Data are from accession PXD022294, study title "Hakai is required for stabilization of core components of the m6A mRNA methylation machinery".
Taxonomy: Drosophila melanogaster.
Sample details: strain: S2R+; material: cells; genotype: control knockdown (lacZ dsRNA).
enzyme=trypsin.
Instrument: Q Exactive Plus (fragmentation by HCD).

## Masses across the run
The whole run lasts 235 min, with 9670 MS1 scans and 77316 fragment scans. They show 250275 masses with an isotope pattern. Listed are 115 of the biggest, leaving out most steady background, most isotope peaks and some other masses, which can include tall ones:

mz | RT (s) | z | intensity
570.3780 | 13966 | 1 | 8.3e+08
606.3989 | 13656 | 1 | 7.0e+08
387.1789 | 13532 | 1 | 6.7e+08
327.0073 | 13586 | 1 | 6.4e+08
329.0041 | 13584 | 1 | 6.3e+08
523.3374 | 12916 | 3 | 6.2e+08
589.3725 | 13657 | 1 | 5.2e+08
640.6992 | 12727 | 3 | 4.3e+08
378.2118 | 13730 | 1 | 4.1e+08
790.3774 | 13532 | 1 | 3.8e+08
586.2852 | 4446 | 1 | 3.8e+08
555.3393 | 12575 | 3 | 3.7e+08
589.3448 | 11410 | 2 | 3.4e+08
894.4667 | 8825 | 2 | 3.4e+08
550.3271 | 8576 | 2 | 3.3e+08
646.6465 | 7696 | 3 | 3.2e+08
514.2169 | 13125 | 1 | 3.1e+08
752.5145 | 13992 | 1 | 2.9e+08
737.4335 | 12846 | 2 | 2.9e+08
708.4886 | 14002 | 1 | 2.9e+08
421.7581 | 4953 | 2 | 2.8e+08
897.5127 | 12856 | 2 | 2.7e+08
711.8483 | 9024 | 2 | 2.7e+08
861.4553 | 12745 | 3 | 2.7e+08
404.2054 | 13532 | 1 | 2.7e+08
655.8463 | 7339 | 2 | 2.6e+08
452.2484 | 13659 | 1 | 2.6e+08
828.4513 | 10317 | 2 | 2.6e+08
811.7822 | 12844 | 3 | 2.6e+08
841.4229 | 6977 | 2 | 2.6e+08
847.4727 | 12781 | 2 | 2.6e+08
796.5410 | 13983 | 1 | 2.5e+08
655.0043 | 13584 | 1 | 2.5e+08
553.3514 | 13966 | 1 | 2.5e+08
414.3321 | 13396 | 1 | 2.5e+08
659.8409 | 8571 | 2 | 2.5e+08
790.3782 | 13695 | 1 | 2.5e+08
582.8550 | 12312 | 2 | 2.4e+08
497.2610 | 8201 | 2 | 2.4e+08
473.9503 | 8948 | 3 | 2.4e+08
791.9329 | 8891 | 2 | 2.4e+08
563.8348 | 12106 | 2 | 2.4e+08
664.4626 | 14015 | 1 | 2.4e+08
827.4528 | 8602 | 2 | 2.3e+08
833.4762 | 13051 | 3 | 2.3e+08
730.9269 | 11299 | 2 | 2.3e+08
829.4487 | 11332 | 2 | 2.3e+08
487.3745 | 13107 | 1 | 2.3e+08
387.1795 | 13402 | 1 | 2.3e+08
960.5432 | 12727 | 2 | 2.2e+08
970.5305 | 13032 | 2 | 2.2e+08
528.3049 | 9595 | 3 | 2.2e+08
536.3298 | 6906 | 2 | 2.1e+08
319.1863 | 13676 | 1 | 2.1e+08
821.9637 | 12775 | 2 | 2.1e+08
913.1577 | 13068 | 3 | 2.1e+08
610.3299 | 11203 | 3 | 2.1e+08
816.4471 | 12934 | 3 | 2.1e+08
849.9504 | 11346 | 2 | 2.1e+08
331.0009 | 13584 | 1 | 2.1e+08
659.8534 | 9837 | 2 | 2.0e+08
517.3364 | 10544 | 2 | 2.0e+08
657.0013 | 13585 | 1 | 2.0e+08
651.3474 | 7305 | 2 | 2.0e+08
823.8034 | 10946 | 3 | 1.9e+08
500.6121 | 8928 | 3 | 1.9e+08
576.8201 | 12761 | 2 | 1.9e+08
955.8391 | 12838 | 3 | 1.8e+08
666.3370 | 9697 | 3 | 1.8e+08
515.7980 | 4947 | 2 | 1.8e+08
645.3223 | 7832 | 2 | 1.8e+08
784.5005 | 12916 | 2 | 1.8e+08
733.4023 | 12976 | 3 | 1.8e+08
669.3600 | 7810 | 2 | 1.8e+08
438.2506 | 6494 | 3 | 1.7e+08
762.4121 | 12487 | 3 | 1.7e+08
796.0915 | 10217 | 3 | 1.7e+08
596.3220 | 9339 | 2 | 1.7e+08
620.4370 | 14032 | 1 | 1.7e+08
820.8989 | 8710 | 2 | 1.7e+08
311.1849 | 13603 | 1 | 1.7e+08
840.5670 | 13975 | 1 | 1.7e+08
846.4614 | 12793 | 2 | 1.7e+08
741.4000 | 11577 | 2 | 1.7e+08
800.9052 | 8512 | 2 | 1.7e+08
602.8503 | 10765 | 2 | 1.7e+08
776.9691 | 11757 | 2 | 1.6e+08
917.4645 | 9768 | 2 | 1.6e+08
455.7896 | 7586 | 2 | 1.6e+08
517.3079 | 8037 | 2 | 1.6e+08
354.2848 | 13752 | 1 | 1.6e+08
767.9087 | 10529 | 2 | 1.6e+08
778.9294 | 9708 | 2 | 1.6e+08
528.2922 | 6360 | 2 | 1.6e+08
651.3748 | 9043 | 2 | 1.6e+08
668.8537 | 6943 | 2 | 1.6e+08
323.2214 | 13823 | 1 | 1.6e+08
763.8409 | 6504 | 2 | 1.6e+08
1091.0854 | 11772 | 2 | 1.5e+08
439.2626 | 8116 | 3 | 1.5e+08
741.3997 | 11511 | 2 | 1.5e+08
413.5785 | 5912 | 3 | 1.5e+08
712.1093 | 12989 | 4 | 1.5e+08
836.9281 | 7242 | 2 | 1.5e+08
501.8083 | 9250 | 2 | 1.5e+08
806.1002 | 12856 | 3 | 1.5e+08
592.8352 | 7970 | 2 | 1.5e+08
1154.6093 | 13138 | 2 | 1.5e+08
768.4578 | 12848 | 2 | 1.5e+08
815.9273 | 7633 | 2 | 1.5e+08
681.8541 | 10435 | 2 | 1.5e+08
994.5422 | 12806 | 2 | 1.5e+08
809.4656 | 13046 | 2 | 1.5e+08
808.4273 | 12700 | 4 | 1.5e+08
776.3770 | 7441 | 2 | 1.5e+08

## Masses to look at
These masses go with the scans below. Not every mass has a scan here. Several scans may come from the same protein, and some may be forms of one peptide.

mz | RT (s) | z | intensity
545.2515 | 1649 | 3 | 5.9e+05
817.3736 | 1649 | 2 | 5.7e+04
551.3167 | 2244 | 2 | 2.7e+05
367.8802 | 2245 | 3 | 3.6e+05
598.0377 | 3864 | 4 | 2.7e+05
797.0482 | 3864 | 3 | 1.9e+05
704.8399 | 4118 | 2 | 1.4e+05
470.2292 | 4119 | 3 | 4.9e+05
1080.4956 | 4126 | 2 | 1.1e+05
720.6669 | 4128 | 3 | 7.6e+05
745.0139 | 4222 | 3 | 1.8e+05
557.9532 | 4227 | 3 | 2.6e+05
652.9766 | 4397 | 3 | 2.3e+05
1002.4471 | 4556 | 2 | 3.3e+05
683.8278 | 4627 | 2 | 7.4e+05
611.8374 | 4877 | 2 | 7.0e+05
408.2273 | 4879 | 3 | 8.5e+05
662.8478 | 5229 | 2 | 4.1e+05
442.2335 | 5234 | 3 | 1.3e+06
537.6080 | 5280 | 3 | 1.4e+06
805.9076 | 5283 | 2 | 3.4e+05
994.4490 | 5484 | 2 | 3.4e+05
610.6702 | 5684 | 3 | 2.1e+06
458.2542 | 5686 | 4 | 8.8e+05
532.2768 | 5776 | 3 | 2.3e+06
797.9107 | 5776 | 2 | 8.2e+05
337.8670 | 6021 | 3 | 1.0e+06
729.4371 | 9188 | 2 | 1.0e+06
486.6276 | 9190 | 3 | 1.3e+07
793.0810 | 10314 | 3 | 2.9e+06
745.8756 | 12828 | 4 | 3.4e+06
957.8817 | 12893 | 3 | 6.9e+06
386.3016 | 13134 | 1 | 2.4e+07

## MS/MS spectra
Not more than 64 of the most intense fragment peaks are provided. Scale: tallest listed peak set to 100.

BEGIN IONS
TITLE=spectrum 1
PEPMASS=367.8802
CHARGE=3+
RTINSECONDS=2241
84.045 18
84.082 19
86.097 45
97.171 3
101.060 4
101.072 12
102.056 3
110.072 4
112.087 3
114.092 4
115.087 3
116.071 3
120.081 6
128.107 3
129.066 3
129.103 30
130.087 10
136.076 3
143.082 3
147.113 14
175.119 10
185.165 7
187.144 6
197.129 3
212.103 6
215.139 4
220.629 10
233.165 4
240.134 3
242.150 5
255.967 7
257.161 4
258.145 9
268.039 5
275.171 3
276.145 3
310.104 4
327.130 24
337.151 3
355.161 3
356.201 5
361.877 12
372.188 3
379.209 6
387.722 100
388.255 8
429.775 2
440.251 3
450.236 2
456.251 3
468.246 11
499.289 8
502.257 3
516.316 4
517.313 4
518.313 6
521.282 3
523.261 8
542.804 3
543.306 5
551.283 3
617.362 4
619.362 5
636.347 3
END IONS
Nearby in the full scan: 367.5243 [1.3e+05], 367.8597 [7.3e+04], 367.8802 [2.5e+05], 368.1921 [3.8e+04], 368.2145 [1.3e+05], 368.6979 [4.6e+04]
Possible sequences:
1. QDKITQLQK 99%
From: NAD(+) hydrolase sarm1 (Sarm, Q6IDD9)
Interpreted peaks: 84.05 is Imm-Q-NH3, 84.08 is Imm-K-NH3, 86.10 is Imm-L/I, 101.07 is a1, 129.10 is y1-H2O, 130.09 is y1-NH3, 147.11 is y1, 257.16 is y2-H2O, 258.15 is y2-NH3, 275.17 is y2, 355.16 is b3-NH3, 361.88 is precursor-H2O³⁺, 372.19 is b3, 388.26 is y3, 429.78 is y7²⁺, 468.25 is b4-NH3, 499.29 is y4-NH3, 516.32 is y4, 617.36 is y5

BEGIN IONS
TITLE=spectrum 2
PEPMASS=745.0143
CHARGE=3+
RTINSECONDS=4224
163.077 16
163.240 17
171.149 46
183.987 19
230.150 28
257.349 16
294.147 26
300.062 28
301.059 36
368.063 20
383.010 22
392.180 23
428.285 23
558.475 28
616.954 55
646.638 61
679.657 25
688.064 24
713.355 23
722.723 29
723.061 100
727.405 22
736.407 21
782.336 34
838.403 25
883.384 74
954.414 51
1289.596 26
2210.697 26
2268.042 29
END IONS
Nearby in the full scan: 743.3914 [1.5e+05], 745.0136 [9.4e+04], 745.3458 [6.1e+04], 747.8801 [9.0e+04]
Possible sequences:
1. TKVVTDGFSSEQATSNSAEM(ox)K 90%
From: NAD(+) hydrolase sarm1 (Sarm, Q6IDD9)
Interpreted peaks: 230.15 is b2, 294.15 is y2, 428.29 is b4, 782.34 is y7, 883.38 is y8, 954.41 is y9

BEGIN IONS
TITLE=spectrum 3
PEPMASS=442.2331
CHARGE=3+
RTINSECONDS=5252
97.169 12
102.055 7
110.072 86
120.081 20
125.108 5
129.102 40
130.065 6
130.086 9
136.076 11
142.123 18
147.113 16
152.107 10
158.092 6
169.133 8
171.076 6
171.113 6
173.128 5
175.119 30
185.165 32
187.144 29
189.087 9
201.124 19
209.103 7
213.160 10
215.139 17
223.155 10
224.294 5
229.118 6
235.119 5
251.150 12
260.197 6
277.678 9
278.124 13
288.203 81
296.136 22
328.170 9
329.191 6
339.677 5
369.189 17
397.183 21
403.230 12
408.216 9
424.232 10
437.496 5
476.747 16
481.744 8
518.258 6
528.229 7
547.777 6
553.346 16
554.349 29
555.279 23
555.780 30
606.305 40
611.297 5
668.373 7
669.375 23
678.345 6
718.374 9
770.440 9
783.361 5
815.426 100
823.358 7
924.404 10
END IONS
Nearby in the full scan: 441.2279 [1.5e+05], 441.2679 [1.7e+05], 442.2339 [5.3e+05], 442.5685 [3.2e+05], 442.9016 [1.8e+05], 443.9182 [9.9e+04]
Possible sequences:
1. LTSAHPSIDDLR 99%
From: NAD(+) hydrolase sarm1 (Sarm, Q6IDD9)
Interpreted peaks: 110.07 is Imm-H, 158.09 is y1-NH3, 171.08 is int(TS-H2O), 173.13 is int(SI-CO), 175.12 is y1, 187.14 is a2, 189.09 is int(TS), 201.12 is int(SI), 209.10 is int(AH), 215.14 is b2, 229.12 is int(ID), 235.12 is int(HP), 278.12 is int(SAH-H2O), 288.20 is y2, 296.14 is int(SAH), 397.18 is int(TSAH), 403.23 is y3, 408.22 is y7²⁺, 476.75 is y8²⁺, 518.26 is y4, 528.23 is int(PSIDD), 555.78 is y10²⁺, 606.31 is y11²⁺, 718.37 is y6, 815.43 is y7

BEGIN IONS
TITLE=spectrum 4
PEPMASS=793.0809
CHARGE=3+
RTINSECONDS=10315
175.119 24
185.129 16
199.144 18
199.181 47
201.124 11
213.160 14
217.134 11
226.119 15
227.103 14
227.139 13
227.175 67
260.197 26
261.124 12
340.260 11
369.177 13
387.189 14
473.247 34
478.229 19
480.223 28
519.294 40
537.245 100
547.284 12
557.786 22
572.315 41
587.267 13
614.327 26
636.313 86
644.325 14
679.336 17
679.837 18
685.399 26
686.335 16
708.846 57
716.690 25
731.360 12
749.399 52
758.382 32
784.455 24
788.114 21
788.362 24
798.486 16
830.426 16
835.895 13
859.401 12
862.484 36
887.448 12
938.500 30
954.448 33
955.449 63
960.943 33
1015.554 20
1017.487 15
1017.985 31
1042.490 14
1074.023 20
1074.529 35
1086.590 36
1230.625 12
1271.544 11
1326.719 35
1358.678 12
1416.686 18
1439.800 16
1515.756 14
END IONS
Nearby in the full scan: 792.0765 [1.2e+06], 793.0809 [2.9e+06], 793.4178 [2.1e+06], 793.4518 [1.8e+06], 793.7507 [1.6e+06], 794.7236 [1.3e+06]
Possible sequences:
1. ALSDAEVSKSEIGEVLLVGGM(ox)TR 99%
From: Heat shock 70 kDa protein cognate 5 (Hsc70-5, P29845)
Interpreted peaks: 175.12 is y1, 185.13 is b2, 369.18 is b4-H2O, 387.19 is b4, 473.25 is y5-CH4SO, 480.22 is y4, 537.25 is y5, 572.32 is y6-CH4SO, 587.27 is b6, 636.31 is y6, 644.33 is b13²⁺, 685.40 is y7-CH4SO, 686.34 is b7, 708.85 is b14²⁺, 749.40 is y7, 758.38 is b15²⁺, 798.49 is y8-CH4SO, 862.48 is y8, 1230.63 is b12, 1416.69 is b14, 1515.76 is b15

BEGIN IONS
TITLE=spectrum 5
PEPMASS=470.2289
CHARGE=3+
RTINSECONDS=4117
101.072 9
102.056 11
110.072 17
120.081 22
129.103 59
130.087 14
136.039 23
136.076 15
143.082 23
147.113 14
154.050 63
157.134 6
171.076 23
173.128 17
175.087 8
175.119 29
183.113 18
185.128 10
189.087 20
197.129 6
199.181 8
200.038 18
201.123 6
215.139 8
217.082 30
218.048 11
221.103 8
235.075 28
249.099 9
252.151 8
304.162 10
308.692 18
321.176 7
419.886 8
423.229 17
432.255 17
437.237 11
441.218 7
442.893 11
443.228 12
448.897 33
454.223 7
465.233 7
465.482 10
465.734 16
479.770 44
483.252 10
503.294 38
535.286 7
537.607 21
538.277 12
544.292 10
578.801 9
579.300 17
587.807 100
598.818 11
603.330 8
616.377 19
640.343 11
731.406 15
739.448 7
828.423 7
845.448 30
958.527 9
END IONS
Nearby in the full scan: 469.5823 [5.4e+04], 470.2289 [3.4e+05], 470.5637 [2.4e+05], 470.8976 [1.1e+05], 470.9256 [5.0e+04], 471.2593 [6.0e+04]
Possible sequences:
1. SM(ox)SEINDLAKER 99%
From: NAD(+) hydrolase sarm1 (Sarm, Q6IDD9)
Interpreted peaks: 102.06 is Imm-E, 171.08 is b2-CH4SO, 175.12 is y1, 235.08 is b2, 252.15 is y4²⁺, 304.16 is y2, 308.69 is y5²⁺, 423.23 is y7²⁺, 432.26 is y3, 441.22 is y11³⁺, 448.90 is precursor-CH4SO³⁺, 479.77 is y8²⁺, 503.29 is y4, 535.29 is y9-H2O²⁺, 544.29 is y9²⁺, 578.80 is y10-H2O²⁺, 587.81 is y10²⁺, 616.38 is y5, 731.41 is y6, 828.42 is y7-NH3, 845.45 is y7, 958.53 is y8

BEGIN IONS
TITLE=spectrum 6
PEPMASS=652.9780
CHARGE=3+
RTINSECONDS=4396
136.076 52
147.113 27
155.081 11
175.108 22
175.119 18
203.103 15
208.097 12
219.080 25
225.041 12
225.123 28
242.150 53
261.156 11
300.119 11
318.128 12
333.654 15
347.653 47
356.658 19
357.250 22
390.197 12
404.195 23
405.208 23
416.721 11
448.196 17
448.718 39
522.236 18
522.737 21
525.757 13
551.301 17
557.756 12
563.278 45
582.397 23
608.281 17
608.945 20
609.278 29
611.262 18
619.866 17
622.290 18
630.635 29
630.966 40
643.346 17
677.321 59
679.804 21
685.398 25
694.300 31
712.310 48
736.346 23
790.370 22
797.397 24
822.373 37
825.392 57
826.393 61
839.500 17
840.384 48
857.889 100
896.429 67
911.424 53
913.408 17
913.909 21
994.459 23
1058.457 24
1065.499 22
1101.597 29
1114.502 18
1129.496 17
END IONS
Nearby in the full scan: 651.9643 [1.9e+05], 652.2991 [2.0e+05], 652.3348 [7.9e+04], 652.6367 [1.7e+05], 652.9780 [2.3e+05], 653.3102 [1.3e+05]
Possible sequences:
1. LQAGDIDYQESKGASAM(ox)R selected as M+1 90%
From: NAD(+) hydrolase sarm1 (Sarm, Q6IDD9)
Interpreted peaks: 136.08 is Imm-Y, 175.12 is y1, 225.12 is b2-NH3, 242.15 is b2, 608.28 is y6, 622.29 is y11²⁺, 679.80 is y12²⁺, 736.35 is y13²⁺, 790.37 is y15-CH4SO²⁺, 822.37 is y15²⁺, 857.89 is y16²⁺, 913.41 is y17-NH3²⁺, 913.91 is y17-NH3²⁺ isotope

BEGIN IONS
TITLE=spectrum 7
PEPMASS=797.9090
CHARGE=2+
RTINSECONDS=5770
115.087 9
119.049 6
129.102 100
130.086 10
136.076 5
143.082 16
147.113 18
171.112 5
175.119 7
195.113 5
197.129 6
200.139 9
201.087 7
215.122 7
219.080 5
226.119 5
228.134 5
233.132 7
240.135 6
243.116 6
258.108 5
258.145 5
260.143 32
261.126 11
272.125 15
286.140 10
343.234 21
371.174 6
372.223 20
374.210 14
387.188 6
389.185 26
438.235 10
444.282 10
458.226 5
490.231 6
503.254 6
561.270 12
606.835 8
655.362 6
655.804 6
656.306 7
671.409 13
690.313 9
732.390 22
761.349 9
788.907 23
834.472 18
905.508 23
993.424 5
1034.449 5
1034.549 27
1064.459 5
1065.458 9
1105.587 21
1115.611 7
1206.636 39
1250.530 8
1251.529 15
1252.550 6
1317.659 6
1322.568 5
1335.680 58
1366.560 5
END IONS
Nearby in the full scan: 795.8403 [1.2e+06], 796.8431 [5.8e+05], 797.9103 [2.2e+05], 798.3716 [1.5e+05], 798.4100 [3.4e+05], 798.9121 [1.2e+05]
Possible sequences:
1. MKETAEAYLNTPVK 99%
From: Heat shock 70 kDa protein cognate 5 (Hsc70-5, P29845)
Interpreted peaks: 129.10 is y1-H2O, 130.09 is y1-NH3, 136.08 is Imm-Y, 147.11 is y1, 197.13 is int(PV), 200.14 is int(LN-CO), 201.09 is int(AE), 228.13 is int(LN), 240.14 is int(KE-H2O), 243.12 is b2-NH3, 258.15 is int(KE), 260.14 is b2, 272.13 is int(AEA), 343.23 is y3, 371.17 is b3-H2O, 389.19 is b3, 444.28 is y4, 490.23 is b4, 561.27 is b5, 671.41 is y6, 690.31 is b6, 732.39 is y13²⁺, 761.35 is b7, 788.91 is precursor-H2O²⁺, 834.47 is y7, 905.51 is y8, 1034.55 is y9, 1105.59 is y10, 1206.64 is y11, 1317.66 is y12-H2O, 1335.68 is y12

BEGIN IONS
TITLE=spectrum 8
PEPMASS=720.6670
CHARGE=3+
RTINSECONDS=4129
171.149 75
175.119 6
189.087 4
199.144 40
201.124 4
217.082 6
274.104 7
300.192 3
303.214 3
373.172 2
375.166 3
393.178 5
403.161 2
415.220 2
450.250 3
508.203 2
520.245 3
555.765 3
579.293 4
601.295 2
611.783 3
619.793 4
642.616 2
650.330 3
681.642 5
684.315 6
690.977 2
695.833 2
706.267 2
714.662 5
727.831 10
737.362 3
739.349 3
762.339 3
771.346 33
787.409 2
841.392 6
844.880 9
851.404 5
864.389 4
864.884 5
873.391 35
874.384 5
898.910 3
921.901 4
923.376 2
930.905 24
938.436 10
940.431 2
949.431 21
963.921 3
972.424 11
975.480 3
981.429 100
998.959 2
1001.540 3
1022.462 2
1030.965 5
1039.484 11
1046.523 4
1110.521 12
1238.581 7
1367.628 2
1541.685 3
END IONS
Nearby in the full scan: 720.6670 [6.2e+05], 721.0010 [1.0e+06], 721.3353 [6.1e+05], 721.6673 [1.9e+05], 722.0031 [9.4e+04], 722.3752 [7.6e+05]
Possible sequences:
1. VVTDGFSSEQATSNSAEM(ox)KR 99%
From: NAD(+) hydrolase sarm1 (Sarm, Q6IDD9)
Interpreted peaks: 171.15 is a2, 175.12 is y1, 189.09 is int(TS), 199.14 is b2, 201.12 is int(VT), 217.08 is int(TD), 274.10 is int(TDG), 300.19 is b3, 303.21 is y2, 373.17 is int(VTDG), 415.22 is b4, 450.25 is y3, 520.25 is y9²⁺, 555.77 is y10²⁺, 579.29 is y4, 601.30 is b6-H2O, 619.79 is y11²⁺, 650.33 is y5, 684.32 is y12²⁺, 695.83 is y13-CH4SO²⁺, 714.66 is precursor-H2O³⁺, 727.83 is y13²⁺, 737.36 is y6, 739.35 is y14-CH4SO²⁺, 762.34 is y14-H2O²⁺, 771.35 is y14²⁺, 787.41 is y7-CH4SO, 841.39 is y16-CH4SO²⁺, 844.88 is y15²⁺, 851.40 is y7, 864.39 is y16-H2O²⁺, 864.88 is y16-NH3²⁺, 873.39 is y16²⁺, 898.91 is y17-CH4SO²⁺, 921.90 is y17-H2O²⁺, 930.91 is y17²⁺, 938.44 is y8, 949.43 is y18-CH4SO²⁺, 972.42 is y18-H2O²⁺, 975.48 is y9-CH4SO, 981.43 is y18²⁺, 998.96 is y19-CH4SO²⁺, 1022.46 is y9-NH3, 1030.97 is y19²⁺, 1039.48 is y9, 1046.52 is y10-CH4SO, 1110.52 is y10, 1238.58 is y11, 1367.63 is y12, 1541.69 is y14

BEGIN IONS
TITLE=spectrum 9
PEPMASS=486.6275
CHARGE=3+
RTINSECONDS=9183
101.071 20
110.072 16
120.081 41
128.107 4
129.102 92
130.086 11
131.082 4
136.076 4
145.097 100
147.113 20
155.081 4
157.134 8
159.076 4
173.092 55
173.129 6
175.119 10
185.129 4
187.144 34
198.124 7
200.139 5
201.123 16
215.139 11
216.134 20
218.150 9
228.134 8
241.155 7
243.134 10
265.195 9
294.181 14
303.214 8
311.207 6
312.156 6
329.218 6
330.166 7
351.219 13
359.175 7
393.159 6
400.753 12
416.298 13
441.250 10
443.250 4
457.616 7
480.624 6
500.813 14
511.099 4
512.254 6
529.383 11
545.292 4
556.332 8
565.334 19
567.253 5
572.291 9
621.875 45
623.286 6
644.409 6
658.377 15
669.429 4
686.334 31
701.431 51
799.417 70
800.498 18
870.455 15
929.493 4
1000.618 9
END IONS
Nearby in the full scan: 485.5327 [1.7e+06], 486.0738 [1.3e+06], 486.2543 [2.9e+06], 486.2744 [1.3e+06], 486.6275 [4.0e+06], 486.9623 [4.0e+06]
Possible sequences:
1. SKLESLVGDLIKR 99%
From: Heat shock 70 kDa protein cognate 5 (Hsc70-5, P29845)
Interpreted peaks: 175.12 is y1, 198.12 is b2-H2O, 200.14 is y3-NH3²⁺, 216.13 is b2, 265.20 is y4²⁺, 303.21 is y2, 311.21 is b3-H2O, 312.16 is int(LES-H2O), 329.22 is b3, 330.17 is int(LES), 351.22 is y6²⁺, 400.75 is y7²⁺, 416.30 is y3, 443.25 is int(LESL), 457.62 is y12³⁺, 480.62 is precursor-H2O³⁺, 500.81 is y9²⁺, 529.38 is y4, 545.29 is b5, 556.33 is y10-H2O²⁺, 565.33 is y10²⁺, 621.88 is y11²⁺, 644.41 is y5, 658.38 is b6, 701.43 is y6, 800.50 is y7, 929.49 is b9, 1000.62 is y9
Likely also present: TALNMFFK [z=2] - 147.11 is y1, 173.09 is b2, 294.18 is y2, 441.25 is y3, 572.29 is y4, 686.33 is y5, 799.42 is y6, 870.46 is y7

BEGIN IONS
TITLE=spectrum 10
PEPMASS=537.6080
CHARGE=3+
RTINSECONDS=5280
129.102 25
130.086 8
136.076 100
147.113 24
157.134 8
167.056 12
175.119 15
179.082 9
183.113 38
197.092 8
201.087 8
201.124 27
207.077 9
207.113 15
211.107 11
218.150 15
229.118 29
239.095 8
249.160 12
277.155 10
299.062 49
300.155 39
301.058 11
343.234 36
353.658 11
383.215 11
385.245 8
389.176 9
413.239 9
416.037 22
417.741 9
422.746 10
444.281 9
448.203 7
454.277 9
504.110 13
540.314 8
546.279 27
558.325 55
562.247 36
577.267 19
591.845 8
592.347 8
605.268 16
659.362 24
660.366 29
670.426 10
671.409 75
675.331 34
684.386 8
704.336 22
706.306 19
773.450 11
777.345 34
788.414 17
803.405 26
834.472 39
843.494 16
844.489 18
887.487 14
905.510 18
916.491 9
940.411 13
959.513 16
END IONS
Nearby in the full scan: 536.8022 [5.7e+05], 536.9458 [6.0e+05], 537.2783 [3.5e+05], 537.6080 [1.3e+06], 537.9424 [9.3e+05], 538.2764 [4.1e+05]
Compared with scan 7, this peptide measures about 16.00 Da heavier. The peaks in common include scan 7's y1, y3, y4, y6, y7 and y8. Shifted by that mass: scan 7's b5 to 577.27, b6 to 706.31, b7 to 777.35.
Possible sequences:
1. M(ox)KETAEAYLNTPVK 99%
From: Heat shock 70 kDa protein cognate 5 (Hsc70-5, P29845)
Interpreted peaks: 129.10 is y1-H2O, 130.09 is y1-NH3, 136.08 is Imm-Y, 147.11 is y1, 343.23 is y3, 353.66 is b6²⁺, 389.18 is b7²⁺, 417.74 is y7²⁺, 444.28 is y4, 540.31 is y5-H2O, 558.33 is y5, 577.27 is b5, 671.41 is y6, 706.31 is b6, 777.35 is b7, 834.47 is y7, 905.51 is y8, 940.41 is b8

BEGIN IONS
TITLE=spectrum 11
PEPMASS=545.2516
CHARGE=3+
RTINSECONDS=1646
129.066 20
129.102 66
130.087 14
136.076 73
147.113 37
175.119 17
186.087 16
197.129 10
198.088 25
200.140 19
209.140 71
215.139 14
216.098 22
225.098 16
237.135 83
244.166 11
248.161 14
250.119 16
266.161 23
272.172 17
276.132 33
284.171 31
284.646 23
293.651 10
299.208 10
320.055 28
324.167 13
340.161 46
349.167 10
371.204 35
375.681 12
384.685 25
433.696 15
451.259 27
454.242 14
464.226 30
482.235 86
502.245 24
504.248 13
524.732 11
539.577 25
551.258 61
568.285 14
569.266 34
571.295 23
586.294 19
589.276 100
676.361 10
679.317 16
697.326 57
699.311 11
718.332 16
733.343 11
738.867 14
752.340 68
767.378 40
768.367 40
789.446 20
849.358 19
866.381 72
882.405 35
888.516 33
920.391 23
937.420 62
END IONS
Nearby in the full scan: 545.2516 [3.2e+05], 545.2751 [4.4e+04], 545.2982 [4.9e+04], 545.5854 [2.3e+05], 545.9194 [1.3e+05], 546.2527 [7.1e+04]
Possible sequences:
1. HVSSASQANYSMSHK 99%
From: NAD(+) hydrolase sarm1 (Sarm, Q6IDD9)
Interpreted peaks: 129.10 is y1-H2O, 130.09 is y1-NH3, 136.08 is Imm-Y, 147.11 is y1, 186.09 is int(AN), 198.09 is int(SQ-H2O), 209.14 is a2, 216.10 is int(SQ), 225.10 is int(SH), 237.14 is b2, 266.16 is y2-H2O, 276.13 is b6-H2O²⁺, 284.17 is y2, 324.17 is b3, 340.16 is b7-H2O²⁺, 349.17 is b7²⁺, 371.20 is y3, 375.68 is b8-H2O²⁺, 384.69 is b8²⁺, 433.70 is y7²⁺, 454.24 is a5, 464.23 is b5-H2O, 482.24 is b5, 502.25 is y4, 524.73 is y9-NH3²⁺, 539.58 is precursor-NH3³⁺, 551.26 is b6-H2O, 569.27 is b6, 589.28 is y5, 679.32 is b7-H2O, 697.33 is b7, 699.31 is y13²⁺, 752.34 is y6, 768.37 is b8, 849.36 is y7-NH3, 866.38 is y7, 882.41 is b9, 920.39 is y8-NH3, 937.42 is y8

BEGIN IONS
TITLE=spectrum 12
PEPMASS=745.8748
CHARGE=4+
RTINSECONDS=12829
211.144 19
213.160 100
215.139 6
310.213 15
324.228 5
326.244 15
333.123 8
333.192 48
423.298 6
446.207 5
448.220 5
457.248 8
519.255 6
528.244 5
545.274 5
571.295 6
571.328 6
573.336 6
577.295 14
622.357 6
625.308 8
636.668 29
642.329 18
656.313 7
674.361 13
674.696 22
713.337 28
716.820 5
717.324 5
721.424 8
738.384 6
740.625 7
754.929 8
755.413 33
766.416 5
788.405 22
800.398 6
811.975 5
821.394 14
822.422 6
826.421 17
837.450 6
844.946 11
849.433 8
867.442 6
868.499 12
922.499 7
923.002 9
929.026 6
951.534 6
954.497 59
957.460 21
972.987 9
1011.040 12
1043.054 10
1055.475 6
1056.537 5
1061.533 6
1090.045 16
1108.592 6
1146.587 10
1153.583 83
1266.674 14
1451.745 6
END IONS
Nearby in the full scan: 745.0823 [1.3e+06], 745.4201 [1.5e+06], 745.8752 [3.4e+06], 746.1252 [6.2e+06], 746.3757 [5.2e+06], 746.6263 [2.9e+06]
Possible sequences:
1. STNGDTLLGGEDFDNHIVNFLVAEFKK 60%
From: Heat shock 70 kDa protein cognate 5 (Hsc70-5, P29845), if the peptide is right
Interpreted peaks: 622.36 is y5, 721.42 is y6, 837.45 is y14²⁺, 1061.53 is y18²⁺, 1090.05 is y19²⁺, 1146.59 is y20²⁺
Likely also present: IVLPLVMNALPVM(ox)LGHADWK [z=3] - 213.16 is b2, 326.24 is b3, 333.19 is y2, 423.30 is b4, 448.22 is y3, 519.26 is y4, 656.31 is y5, 713.34 is y6, 826.42 is y7

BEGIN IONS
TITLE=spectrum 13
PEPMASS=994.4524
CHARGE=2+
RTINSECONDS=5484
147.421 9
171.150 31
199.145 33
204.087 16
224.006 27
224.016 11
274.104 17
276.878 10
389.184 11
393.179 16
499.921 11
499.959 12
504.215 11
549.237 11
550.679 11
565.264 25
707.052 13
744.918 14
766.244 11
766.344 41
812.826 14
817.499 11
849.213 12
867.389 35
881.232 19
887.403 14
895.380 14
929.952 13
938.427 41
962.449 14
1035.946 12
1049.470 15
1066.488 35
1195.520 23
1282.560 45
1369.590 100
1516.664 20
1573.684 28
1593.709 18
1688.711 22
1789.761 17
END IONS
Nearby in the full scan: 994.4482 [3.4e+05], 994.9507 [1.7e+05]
Compared with scan 8, the neutral mass is about 172.09 Da lighter. Shared peaks include scan 8's b2. Moved by the same mass: scan 8's y6 to 565.26 (y5 here), y8 to 766.34 (y7 here), y9 to 867.39 (y8 here), y10 to 938.43 (y9 here), y11 to 1066.49 (y10 here).
Possible sequences:
1. VVTDGFSSEQATSNSAEMK 99%
From: NAD(+) hydrolase sarm1 (Sarm, Q6IDD9)
Interpreted peaks: 171.15 is a2, 199.15 is b2, 274.10 is int(TDG), 389.18 is y3-H2O, 565.26 is y5, 766.34 is y7, 867.39 is y8, 895.38 is y17²⁺, 938.43 is y9, 1049.47 is y10-NH3, 1066.49 is y10, 1195.52 is y11, 1282.56 is y12, 1369.59 is y13, 1516.66 is y14, 1573.68 is y15, 1688.71 is y16, 1789.76 is y17

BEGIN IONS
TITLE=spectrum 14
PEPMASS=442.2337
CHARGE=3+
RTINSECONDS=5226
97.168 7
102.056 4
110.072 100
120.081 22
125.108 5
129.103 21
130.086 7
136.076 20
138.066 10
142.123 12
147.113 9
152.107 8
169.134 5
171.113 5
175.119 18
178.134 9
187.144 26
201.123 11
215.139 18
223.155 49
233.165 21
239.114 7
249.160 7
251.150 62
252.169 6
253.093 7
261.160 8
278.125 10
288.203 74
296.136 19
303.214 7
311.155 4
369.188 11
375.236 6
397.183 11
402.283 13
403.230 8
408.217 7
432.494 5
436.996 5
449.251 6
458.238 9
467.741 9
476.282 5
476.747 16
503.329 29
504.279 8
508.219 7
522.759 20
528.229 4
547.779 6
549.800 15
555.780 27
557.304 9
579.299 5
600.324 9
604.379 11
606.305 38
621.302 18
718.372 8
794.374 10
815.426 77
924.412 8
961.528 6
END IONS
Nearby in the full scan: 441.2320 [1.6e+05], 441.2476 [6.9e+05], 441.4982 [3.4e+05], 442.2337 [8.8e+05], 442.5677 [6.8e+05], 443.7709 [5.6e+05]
The same precursor as scan 3 and at about the same time. Recurring here: scan 3's y2, y3, y6, y7, y7²⁺, y8²⁺, y10²⁺ and y11²⁺.
Possible sequences:
1. LTSAHPSIDDLR 99%
From: NAD(+) hydrolase sarm1 (Sarm, Q6IDD9)
Interpreted peaks: 110.07 is Imm-H, 175.12 is y1, 187.14 is a2, 201.12 is int(SI), 215.14 is b2, 278.13 is int(SAH-H2O), 288.20 is y2, 296.14 is int(SAH), 397.18 is int(TSAH), 403.23 is y3, 408.22 is y7²⁺, 467.74 is y8-H2O²⁺, 476.75 is y8²⁺, 528.23 is int(PSIDD), 555.78 is y10²⁺, 606.31 is y11²⁺, 718.37 is y6, 815.43 is y7
Likely also present: HLPTLTHDELTTVRK [z=4] - 147.11 is y1, 251.15 is b2, 303.21 is y2, 402.28 is y3, 449.25 is b4, 503.33 is y4, 604.38 is y5, 961.53 is y8

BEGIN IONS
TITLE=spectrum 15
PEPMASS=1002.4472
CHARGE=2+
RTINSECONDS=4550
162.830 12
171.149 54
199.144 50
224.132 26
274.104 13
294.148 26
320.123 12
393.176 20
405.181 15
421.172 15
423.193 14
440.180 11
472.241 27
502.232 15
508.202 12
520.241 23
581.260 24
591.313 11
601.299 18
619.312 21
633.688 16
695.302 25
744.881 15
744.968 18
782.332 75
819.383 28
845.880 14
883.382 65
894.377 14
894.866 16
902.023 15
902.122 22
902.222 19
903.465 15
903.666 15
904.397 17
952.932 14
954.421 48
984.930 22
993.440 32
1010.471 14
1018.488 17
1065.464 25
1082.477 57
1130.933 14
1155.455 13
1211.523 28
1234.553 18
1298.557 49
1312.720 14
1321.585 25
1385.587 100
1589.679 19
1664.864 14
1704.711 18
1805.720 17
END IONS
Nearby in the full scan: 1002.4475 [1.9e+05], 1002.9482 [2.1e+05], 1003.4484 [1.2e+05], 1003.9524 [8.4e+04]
Relative to scan 13, the neutral mass is about 15.99 Da heavier. The peaks in common include scan 13's b2. Moved by the same mass: scan 13's y5 to 581.26, y7 to 782.33, y8 to 883.38, y9 to 954.42, y10 to 1082.48.
Possible sequences:
1. VVTDGFSSEQATSNSAEM(ox)K 99%
From: NAD(+) hydrolase sarm1 (Sarm, Q6IDD9)
Interpreted peaks: 171.15 is a2, 199.14 is b2, 274.10 is int(TDG), 294.15 is y2, 320.12 is int(DGF), 405.18 is y3-H2O, 421.17 is int(TDGF), 423.19 is y3, 472.24 is b5, 581.26 is y5, 591.31 is a6, 601.30 is b6-H2O, 619.31 is b6, 695.30 is y6, 782.33 is y7, 819.38 is y8-CH4SO, 883.38 is y8, 894.38 is y17-H2O²⁺, 894.87 is y17-NH3²⁺, 904.40 is b9-H2O, 954.42 is y9, 993.44 is precursor-H2O²⁺, 1018.49 is y10-CH4SO, 1065.46 is y10-NH3, 1082.48 is y10, 1211.52 is y11, 1234.55 is y12-CH4SO, 1298.56 is y12, 1321.59 is y13-CH4SO, 1385.59 is y13, 1589.68 is y15, 1704.71 is y16

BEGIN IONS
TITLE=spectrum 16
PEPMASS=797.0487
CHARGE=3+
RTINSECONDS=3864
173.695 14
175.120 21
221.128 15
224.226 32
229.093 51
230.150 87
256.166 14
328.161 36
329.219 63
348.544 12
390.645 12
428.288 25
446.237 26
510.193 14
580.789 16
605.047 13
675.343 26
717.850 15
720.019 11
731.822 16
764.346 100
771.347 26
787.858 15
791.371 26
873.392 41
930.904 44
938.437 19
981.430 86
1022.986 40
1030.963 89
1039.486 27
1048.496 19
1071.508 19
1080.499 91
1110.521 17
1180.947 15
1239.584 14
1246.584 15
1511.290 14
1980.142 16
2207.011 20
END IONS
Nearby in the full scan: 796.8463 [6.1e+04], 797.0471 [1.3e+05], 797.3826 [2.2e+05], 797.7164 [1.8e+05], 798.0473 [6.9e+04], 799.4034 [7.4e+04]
Against scan 2, the neutral mass is about 156.10 Da heavier. Recurring here: scan 2's b2 and b4. Shifted by that mass: scan 2's y7 to 938.44 (y8 here), y8 to 1039.49 (y9 here), y9 to 1110.52 (y10 here).
Possible sequences:
1. TKVVTDGFSSEQATSNSAEM(ox)KR 90%
From: NAD(+) hydrolase sarm1 (Sarm, Q6IDD9)
Interpreted peaks: 175.12 is y1, 230.15 is b2, 256.17 is b5-H2O²⁺, 329.22 is b3, 428.29 is b4, 771.35 is y14²⁺, 791.37 is precursor-NH3³⁺, 873.39 is y16²⁺, 930.90 is y17²⁺, 938.44 is y8, 981.43 is y18²⁺, 1030.96 is y19²⁺, 1039.49 is y9, 1048.50 is y20-CH4SO²⁺, 1080.50 is y20²⁺, 1110.52 is y10

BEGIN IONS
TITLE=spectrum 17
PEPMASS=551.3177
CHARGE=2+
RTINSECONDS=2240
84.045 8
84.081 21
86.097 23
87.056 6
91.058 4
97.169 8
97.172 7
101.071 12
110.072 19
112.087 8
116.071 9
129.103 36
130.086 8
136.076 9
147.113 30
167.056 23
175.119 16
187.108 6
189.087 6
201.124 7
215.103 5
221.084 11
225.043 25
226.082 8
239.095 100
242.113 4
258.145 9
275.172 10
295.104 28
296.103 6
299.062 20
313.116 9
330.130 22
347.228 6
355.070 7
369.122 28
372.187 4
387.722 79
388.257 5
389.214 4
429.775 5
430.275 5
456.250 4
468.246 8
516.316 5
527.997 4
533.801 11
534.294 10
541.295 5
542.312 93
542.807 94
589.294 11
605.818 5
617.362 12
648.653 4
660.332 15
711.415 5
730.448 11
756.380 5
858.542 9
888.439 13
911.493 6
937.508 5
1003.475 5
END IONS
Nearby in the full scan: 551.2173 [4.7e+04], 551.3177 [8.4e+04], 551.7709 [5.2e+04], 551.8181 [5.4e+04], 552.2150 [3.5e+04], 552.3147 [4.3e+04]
The same neutral mass as scan 1, in a different charge state and at about the same time. Recurring here: scan 1's b3, y1, y2, y3, y4, y5 and y7²⁺.
Possible sequences:
1. QDKITQLQK 99%
From: NAD(+) hydrolase sarm1 (Sarm, Q6IDD9)
Interpreted peaks: 84.05 is Imm-Q-NH3, 84.08 is Imm-K-NH3, 86.10 is Imm-L/I, 101.07 is a1, 129.10 is y1-H2O, 130.09 is y1-NH3, 147.11 is y1, 226.08 is b2-H2O, 258.15 is y2-NH3, 275.17 is y2, 372.19 is b3, 388.26 is y3, 429.78 is y7²⁺, 430.28 is y7²⁺ isotope, 468.25 is b4-NH3, 516.32 is y4, 542.31 is precursor-H2O²⁺, 542.81 is precursor-NH3²⁺, 617.36 is y5, 730.45 is y6, 858.54 is y7, 937.51 is b8-H2O
Likely also present: VDDLAAEQNK [z=2] - 215.10 is b2, 330.13 is b3, 389.21 is y3, 589.29 is y5, 660.33 is y6, 888.44 is y8, 1003.48 is y9

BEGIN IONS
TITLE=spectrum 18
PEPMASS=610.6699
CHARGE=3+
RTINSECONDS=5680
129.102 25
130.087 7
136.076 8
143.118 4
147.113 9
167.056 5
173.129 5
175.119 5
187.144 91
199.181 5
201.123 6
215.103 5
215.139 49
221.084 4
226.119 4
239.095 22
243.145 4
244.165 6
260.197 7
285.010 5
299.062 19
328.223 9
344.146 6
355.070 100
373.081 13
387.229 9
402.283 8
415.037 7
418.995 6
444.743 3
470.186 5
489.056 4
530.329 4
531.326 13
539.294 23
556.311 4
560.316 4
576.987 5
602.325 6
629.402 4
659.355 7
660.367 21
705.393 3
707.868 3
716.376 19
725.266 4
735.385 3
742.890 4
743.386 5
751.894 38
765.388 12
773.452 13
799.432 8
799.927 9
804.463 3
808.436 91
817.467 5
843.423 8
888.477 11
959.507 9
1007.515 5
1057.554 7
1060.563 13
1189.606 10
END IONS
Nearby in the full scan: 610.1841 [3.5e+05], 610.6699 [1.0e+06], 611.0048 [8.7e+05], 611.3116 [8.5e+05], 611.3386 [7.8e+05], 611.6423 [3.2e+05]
Possible sequences:
1. TLLANKETADLEEVRK 99%
From: Heat shock 70 kDa protein cognate 5 (Hsc70-5, P29845)
Interpreted peaks: 129.10 is y1-H2O, 130.09 is y1-NH3, 147.11 is y1, 187.14 is a2, 215.14 is b2, 243.15 is int(NK), 328.22 is b3, 387.23 is y6²⁺, 402.28 is y3, 444.74 is y7²⁺, 531.33 is y4, 539.29 is y14³⁺, 576.99 is y15³⁺, 659.36 is y11²⁺, 660.37 is y5, 707.87 is y12-NH3²⁺, 716.38 is y12²⁺, 742.89 is y13-H2O²⁺, 743.39 is y13-NH3²⁺, 751.89 is y13²⁺, 773.45 is y6, 799.43 is y14-H2O²⁺, 799.93 is y14-NH3²⁺, 808.44 is y14²⁺, 888.48 is y7, 959.51 is y8, 1057.55 is b10, 1060.56 is y9, 1189.61 is y10

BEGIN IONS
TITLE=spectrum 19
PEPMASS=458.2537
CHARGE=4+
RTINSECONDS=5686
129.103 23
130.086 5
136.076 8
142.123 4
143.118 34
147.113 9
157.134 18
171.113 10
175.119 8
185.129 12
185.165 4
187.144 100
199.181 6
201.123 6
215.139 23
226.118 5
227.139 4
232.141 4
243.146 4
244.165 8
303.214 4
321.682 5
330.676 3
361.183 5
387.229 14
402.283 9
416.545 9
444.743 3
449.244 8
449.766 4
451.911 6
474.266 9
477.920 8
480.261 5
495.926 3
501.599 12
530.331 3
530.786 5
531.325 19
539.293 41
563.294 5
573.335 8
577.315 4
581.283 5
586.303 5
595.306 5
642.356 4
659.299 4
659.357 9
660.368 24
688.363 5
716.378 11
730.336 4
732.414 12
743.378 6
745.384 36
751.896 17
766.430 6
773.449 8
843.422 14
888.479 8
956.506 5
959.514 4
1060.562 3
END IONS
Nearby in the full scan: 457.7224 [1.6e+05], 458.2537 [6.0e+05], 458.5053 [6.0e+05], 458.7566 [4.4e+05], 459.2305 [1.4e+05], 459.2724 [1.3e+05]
Same neutral mass as scan 18, at another charge and at about the same time. Shared peaks include that scan's y7, y7²⁺, y8, y9, y11²⁺, y12²⁺, y13²⁺ and y14³⁺.
Possible sequences:
1. TLLANKETADLEEVRK 99%
From: Heat shock 70 kDa protein cognate 5 (Hsc70-5, P29845)
Interpreted peaks: 129.10 is y1-H2O, 130.09 is y1-NH3, 147.11 is y1, 157.13 is int(LA-CO), 185.13 is int(LA), 187.14 is a2, 215.14 is b2, 243.15 is int(NK), 303.21 is y2, 321.68 is y5-H2O²⁺, 387.23 is y6²⁺, 402.28 is y3, 444.74 is y7²⁺, 477.92 is y12³⁺, 480.26 is y8²⁺, 501.60 is y13³⁺, 530.79 is y9²⁺, 531.33 is y4, 539.29 is y14³⁺, 586.30 is y10-H2O²⁺, 595.31 is y10²⁺, 642.36 is y5-H2O, 659.36 is y11²⁺, 660.37 is y5, 716.38 is y12²⁺, 743.38 is y13-NH3²⁺, 751.90 is y13²⁺, 773.45 is y6, 888.48 is y7, 959.51 is y8, 1060.56 is y9

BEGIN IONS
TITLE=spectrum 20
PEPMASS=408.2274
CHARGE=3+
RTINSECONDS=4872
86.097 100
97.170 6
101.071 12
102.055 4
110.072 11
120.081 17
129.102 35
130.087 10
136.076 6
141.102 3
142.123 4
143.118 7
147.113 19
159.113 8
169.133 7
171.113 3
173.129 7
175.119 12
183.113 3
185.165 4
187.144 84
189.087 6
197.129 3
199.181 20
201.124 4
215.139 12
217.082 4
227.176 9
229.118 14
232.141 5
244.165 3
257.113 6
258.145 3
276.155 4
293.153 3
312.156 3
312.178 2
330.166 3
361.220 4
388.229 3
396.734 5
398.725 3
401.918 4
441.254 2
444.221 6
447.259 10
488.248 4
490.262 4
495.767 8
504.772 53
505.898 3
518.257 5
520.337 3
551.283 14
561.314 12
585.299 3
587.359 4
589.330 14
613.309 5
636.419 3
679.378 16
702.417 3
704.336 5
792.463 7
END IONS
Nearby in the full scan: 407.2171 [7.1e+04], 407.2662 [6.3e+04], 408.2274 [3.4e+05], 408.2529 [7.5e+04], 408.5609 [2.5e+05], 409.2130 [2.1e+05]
Possible sequences:
1. TIDTIKFQEK 99%
From: NAD(+) hydrolase sarm1 (Sarm, Q6IDD9)
Interpreted peaks: 86.10 is Imm-L/I, 101.07 is Imm-Q, 102.06 is Imm-E, 120.08 is Imm-F, 129.10 is y1-H2O, 130.09 is y1-NH3, 147.11 is y1, 187.14 is a2, 189.09 is int(DT-CO), 197.13 is b2-H2O, 201.12 is int(ID-CO), 215.14 is b2, 217.08 is int(DT), 229.12 is int(ID), 258.15 is y2-H2O, 276.16 is y2, 312.16 is b3-H2O, 330.17 is b3, 396.73 is y6²⁺, 447.26 is y7²⁺, 495.77 is y8-H2O²⁺, 504.77 is y8²⁺, 551.28 is y4, 561.31 is y9²⁺, 679.38 is y5, 792.46 is y6

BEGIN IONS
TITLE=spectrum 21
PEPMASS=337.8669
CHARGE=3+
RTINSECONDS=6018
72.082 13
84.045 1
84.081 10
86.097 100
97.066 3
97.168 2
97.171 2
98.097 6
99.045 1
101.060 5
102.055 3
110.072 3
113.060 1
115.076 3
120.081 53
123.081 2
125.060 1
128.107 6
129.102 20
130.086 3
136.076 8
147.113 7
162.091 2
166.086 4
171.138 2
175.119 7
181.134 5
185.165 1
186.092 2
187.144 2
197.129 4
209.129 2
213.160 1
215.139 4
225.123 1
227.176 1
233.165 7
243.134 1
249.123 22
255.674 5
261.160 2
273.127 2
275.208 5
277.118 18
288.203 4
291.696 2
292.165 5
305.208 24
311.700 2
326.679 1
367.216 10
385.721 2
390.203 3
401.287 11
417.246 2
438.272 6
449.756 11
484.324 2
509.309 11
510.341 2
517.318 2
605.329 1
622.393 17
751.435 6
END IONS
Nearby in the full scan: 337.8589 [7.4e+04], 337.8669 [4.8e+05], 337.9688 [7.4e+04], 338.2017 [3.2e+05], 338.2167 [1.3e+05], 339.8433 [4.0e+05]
Possible sequences:
1. LFELAYKK 99%
From: Heat shock 70 kDa protein cognate 5 (Hsc70-5, P29845)
Interpreted peaks: 84.05 is Imm-E-H2O, 84.08 is Imm-K-NH3, 86.10 is Imm-L/I, 102.06 is Imm-E, 120.08 is Imm-F, 129.10 is y1-H2O, 130.09 is y1-NH3, 136.08 is Imm-Y, 147.11 is y1, 215.14 is int(EL-CO), 225.12 is int(EL-H2O), 233.17 is a2, 243.13 is int(EL), 249.12 is int(FE-CO), 261.16 is b2, 275.21 is y2, 277.12 is int(FE), 292.17 is int(YK), 311.70 is y5²⁺, 367.22 is y6-H2O²⁺, 390.20 is b3, 438.27 is y3, 449.76 is y7²⁺, 509.31 is y4, 622.39 is y5, 751.44 is y6

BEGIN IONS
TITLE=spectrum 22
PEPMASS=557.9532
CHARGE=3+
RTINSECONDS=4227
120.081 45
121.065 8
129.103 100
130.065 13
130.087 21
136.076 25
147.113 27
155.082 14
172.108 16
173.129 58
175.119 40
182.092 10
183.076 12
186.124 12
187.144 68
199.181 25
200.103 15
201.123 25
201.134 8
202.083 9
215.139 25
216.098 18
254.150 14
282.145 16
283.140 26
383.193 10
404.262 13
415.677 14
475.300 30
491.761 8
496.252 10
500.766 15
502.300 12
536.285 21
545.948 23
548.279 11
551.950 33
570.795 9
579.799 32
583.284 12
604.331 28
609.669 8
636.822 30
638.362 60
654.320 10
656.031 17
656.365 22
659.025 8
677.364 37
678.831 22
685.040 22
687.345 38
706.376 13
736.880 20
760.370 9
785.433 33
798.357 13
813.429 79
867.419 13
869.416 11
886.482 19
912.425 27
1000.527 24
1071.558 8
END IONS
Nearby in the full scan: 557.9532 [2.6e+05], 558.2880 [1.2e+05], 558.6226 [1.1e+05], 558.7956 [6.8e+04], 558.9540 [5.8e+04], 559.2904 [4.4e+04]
Possible sequences:
1. QAVTNSANTFYATKR 99%
From: Heat shock 70 kDa protein cognate 5 (Hsc70-5, P29845)
Interpreted peaks: 120.08 is Imm-F, 136.08 is Imm-Y, 172.11 is a2, 173.13 is int(VT-CO), 175.12 is y1, 182.09 is b2-H2O, 183.08 is b2-NH3, 200.10 is b2, 201.12 is int(VT), 202.08 is int(NS), 216.10 is int(TN), 282.15 is b3-NH3, 383.19 is b4-NH3, 404.26 is y3, 475.30 is y4, 491.76 is y8-H2O²⁺, 496.25 is b5-H2O, 500.77 is y8²⁺, 536.29 is y9²⁺, 551.95 is precursor-H2O³⁺, 570.80 is y10-H2O²⁺, 579.80 is y10²⁺, 583.28 is b6-H2O, 636.82 is y11²⁺, 638.36 is y5, 654.32 is b7-H2O, 678.83 is y12-NH3²⁺, 687.35 is y12²⁺, 736.88 is y13²⁺, 785.43 is y6, 869.42 is b9-H2O, 886.48 is y7, 1000.53 is y8, 1071.56 is y9

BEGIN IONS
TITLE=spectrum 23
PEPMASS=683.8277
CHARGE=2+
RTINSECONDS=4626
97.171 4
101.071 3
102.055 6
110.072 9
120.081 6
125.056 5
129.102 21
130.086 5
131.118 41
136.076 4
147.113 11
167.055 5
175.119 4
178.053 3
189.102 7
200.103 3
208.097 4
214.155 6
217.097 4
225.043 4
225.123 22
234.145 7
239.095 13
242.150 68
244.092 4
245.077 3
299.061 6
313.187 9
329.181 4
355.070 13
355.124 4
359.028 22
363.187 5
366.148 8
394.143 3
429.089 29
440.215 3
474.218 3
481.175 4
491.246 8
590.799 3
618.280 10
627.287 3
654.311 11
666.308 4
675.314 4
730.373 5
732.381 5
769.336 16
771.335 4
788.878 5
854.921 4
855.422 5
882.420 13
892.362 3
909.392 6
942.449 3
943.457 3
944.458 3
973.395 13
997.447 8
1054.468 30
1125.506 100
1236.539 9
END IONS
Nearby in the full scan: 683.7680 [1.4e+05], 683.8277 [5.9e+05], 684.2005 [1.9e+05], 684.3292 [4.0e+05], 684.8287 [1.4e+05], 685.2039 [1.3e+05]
Possible sequences:
1. LQAGDIDYQESK 99%
From: NAD(+) hydrolase sarm1 (Sarm, Q6IDD9)
Interpreted peaks: 101.07 is Imm-Q, 102.06 is Imm-E, 129.10 is y1-H2O, 130.09 is y1-NH3, 136.08 is Imm-Y, 147.11 is y1, 200.10 is int(QA), 214.16 is a2, 225.12 is b2-NH3, 234.15 is y2, 242.15 is b2, 244.09 is int(AGD), 313.19 is b3, 363.19 is y3, 474.22 is y4-NH3, 491.25 is y4, 618.28 is y11-H2O²⁺, 627.29 is y11²⁺, 654.31 is y5, 675.31 is precursor-NH3²⁺, 769.34 is y6, 882.42 is y7, 997.45 is y8, 1054.47 is y9, 1125.51 is y10, 1236.54 is y11-NH3

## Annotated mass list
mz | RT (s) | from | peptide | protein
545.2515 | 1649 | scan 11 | HVSSASQANYSMSHK | Sarm
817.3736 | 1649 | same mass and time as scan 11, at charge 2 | HVSSASQANYSMSHK | Sarm
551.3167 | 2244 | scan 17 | QDKITQLQK | Sarm
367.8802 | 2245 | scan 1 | QDKITQLQK | Sarm
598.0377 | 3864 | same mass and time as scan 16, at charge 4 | TKVVTDGFSSEQATSNSAEM(ox)KR | Sarm
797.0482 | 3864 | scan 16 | TKVVTDGFSSEQATSNSAEM(ox)KR | Sarm
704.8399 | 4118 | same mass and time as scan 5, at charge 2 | SM(ox)SEINDLAKER | Sarm
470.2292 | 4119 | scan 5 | SM(ox)SEINDLAKER | Sarm
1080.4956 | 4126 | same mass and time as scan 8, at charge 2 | VVTDGFSSEQATSNSAEM(ox)KR | Sarm
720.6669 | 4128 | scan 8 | VVTDGFSSEQATSNSAEM(ox)KR | Sarm
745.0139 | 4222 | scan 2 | TKVVTDGFSSEQATSNSAEM(ox)K | Sarm
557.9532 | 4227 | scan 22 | QAVTNSANTFYATKR | Hsc70-5
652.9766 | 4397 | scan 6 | LQAGDIDYQESKGASAM(ox)R selected as M+1 | Sarm
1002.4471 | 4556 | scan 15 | VVTDGFSSEQATSNSAEM(ox)K | Sarm
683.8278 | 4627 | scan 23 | LQAGDIDYQESK | Sarm
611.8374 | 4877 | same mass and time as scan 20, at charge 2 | TIDTIKFQEK | Sarm
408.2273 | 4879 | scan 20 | TIDTIKFQEK | Sarm
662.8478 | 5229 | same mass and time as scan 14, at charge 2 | LTSAHPSIDDLR | Sarm
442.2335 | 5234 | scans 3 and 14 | LTSAHPSIDDLR | Sarm
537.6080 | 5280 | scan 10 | M(ox)KETAEAYLNTPVK | Hsc70-5
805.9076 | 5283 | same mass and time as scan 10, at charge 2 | M(ox)KETAEAYLNTPVK | Hsc70-5
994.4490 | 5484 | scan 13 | VVTDGFSSEQATSNSAEMK | Sarm
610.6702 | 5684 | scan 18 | TLLANKETADLEEVRK | Hsc70-5
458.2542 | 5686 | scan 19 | TLLANKETADLEEVRK | Hsc70-5
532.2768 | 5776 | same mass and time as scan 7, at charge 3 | MKETAEAYLNTPVK | Hsc70-5
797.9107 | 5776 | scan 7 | MKETAEAYLNTPVK | Hsc70-5
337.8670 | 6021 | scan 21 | LFELAYKK | Hsc70-5
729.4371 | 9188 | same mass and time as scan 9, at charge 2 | SKLESLVGDLIKR | Hsc70-5
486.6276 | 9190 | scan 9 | SKLESLVGDLIKR | Hsc70-5
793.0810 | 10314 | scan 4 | ALSDAEVSKSEIGEVLLVGGM(ox)TR | Hsc70-5
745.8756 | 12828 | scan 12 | STNGDTLLGGEDFDNHIVNFLVAEFKK (uncertain) | Hsc70-5, if the peptide is right
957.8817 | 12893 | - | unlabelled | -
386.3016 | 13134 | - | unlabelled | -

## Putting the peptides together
- Scans 1, 2, 3, 5, 6, 8, 11, 13, 14, 15, 16, 17, 20 and 23: 11 peptides of NAD(+) hydrolase sarm1 (Sarm, Q6IDD9). These scans cover residues 16-27, 61-72, 77-85, 142-151, 159-198 and 273-287 of its 1360 residues.
- Scans 4, 7, 9, 10, 18, 19, 21 and 22: 6 peptides of Heat shock 70 kDa protein cognate 5 (Hsc70-5, P29845). These scans cover residues 107-121, 174-187, 349-361, 369-391, 620-635 and 647-654 of its 686 residues. Scan 12 may belong here too.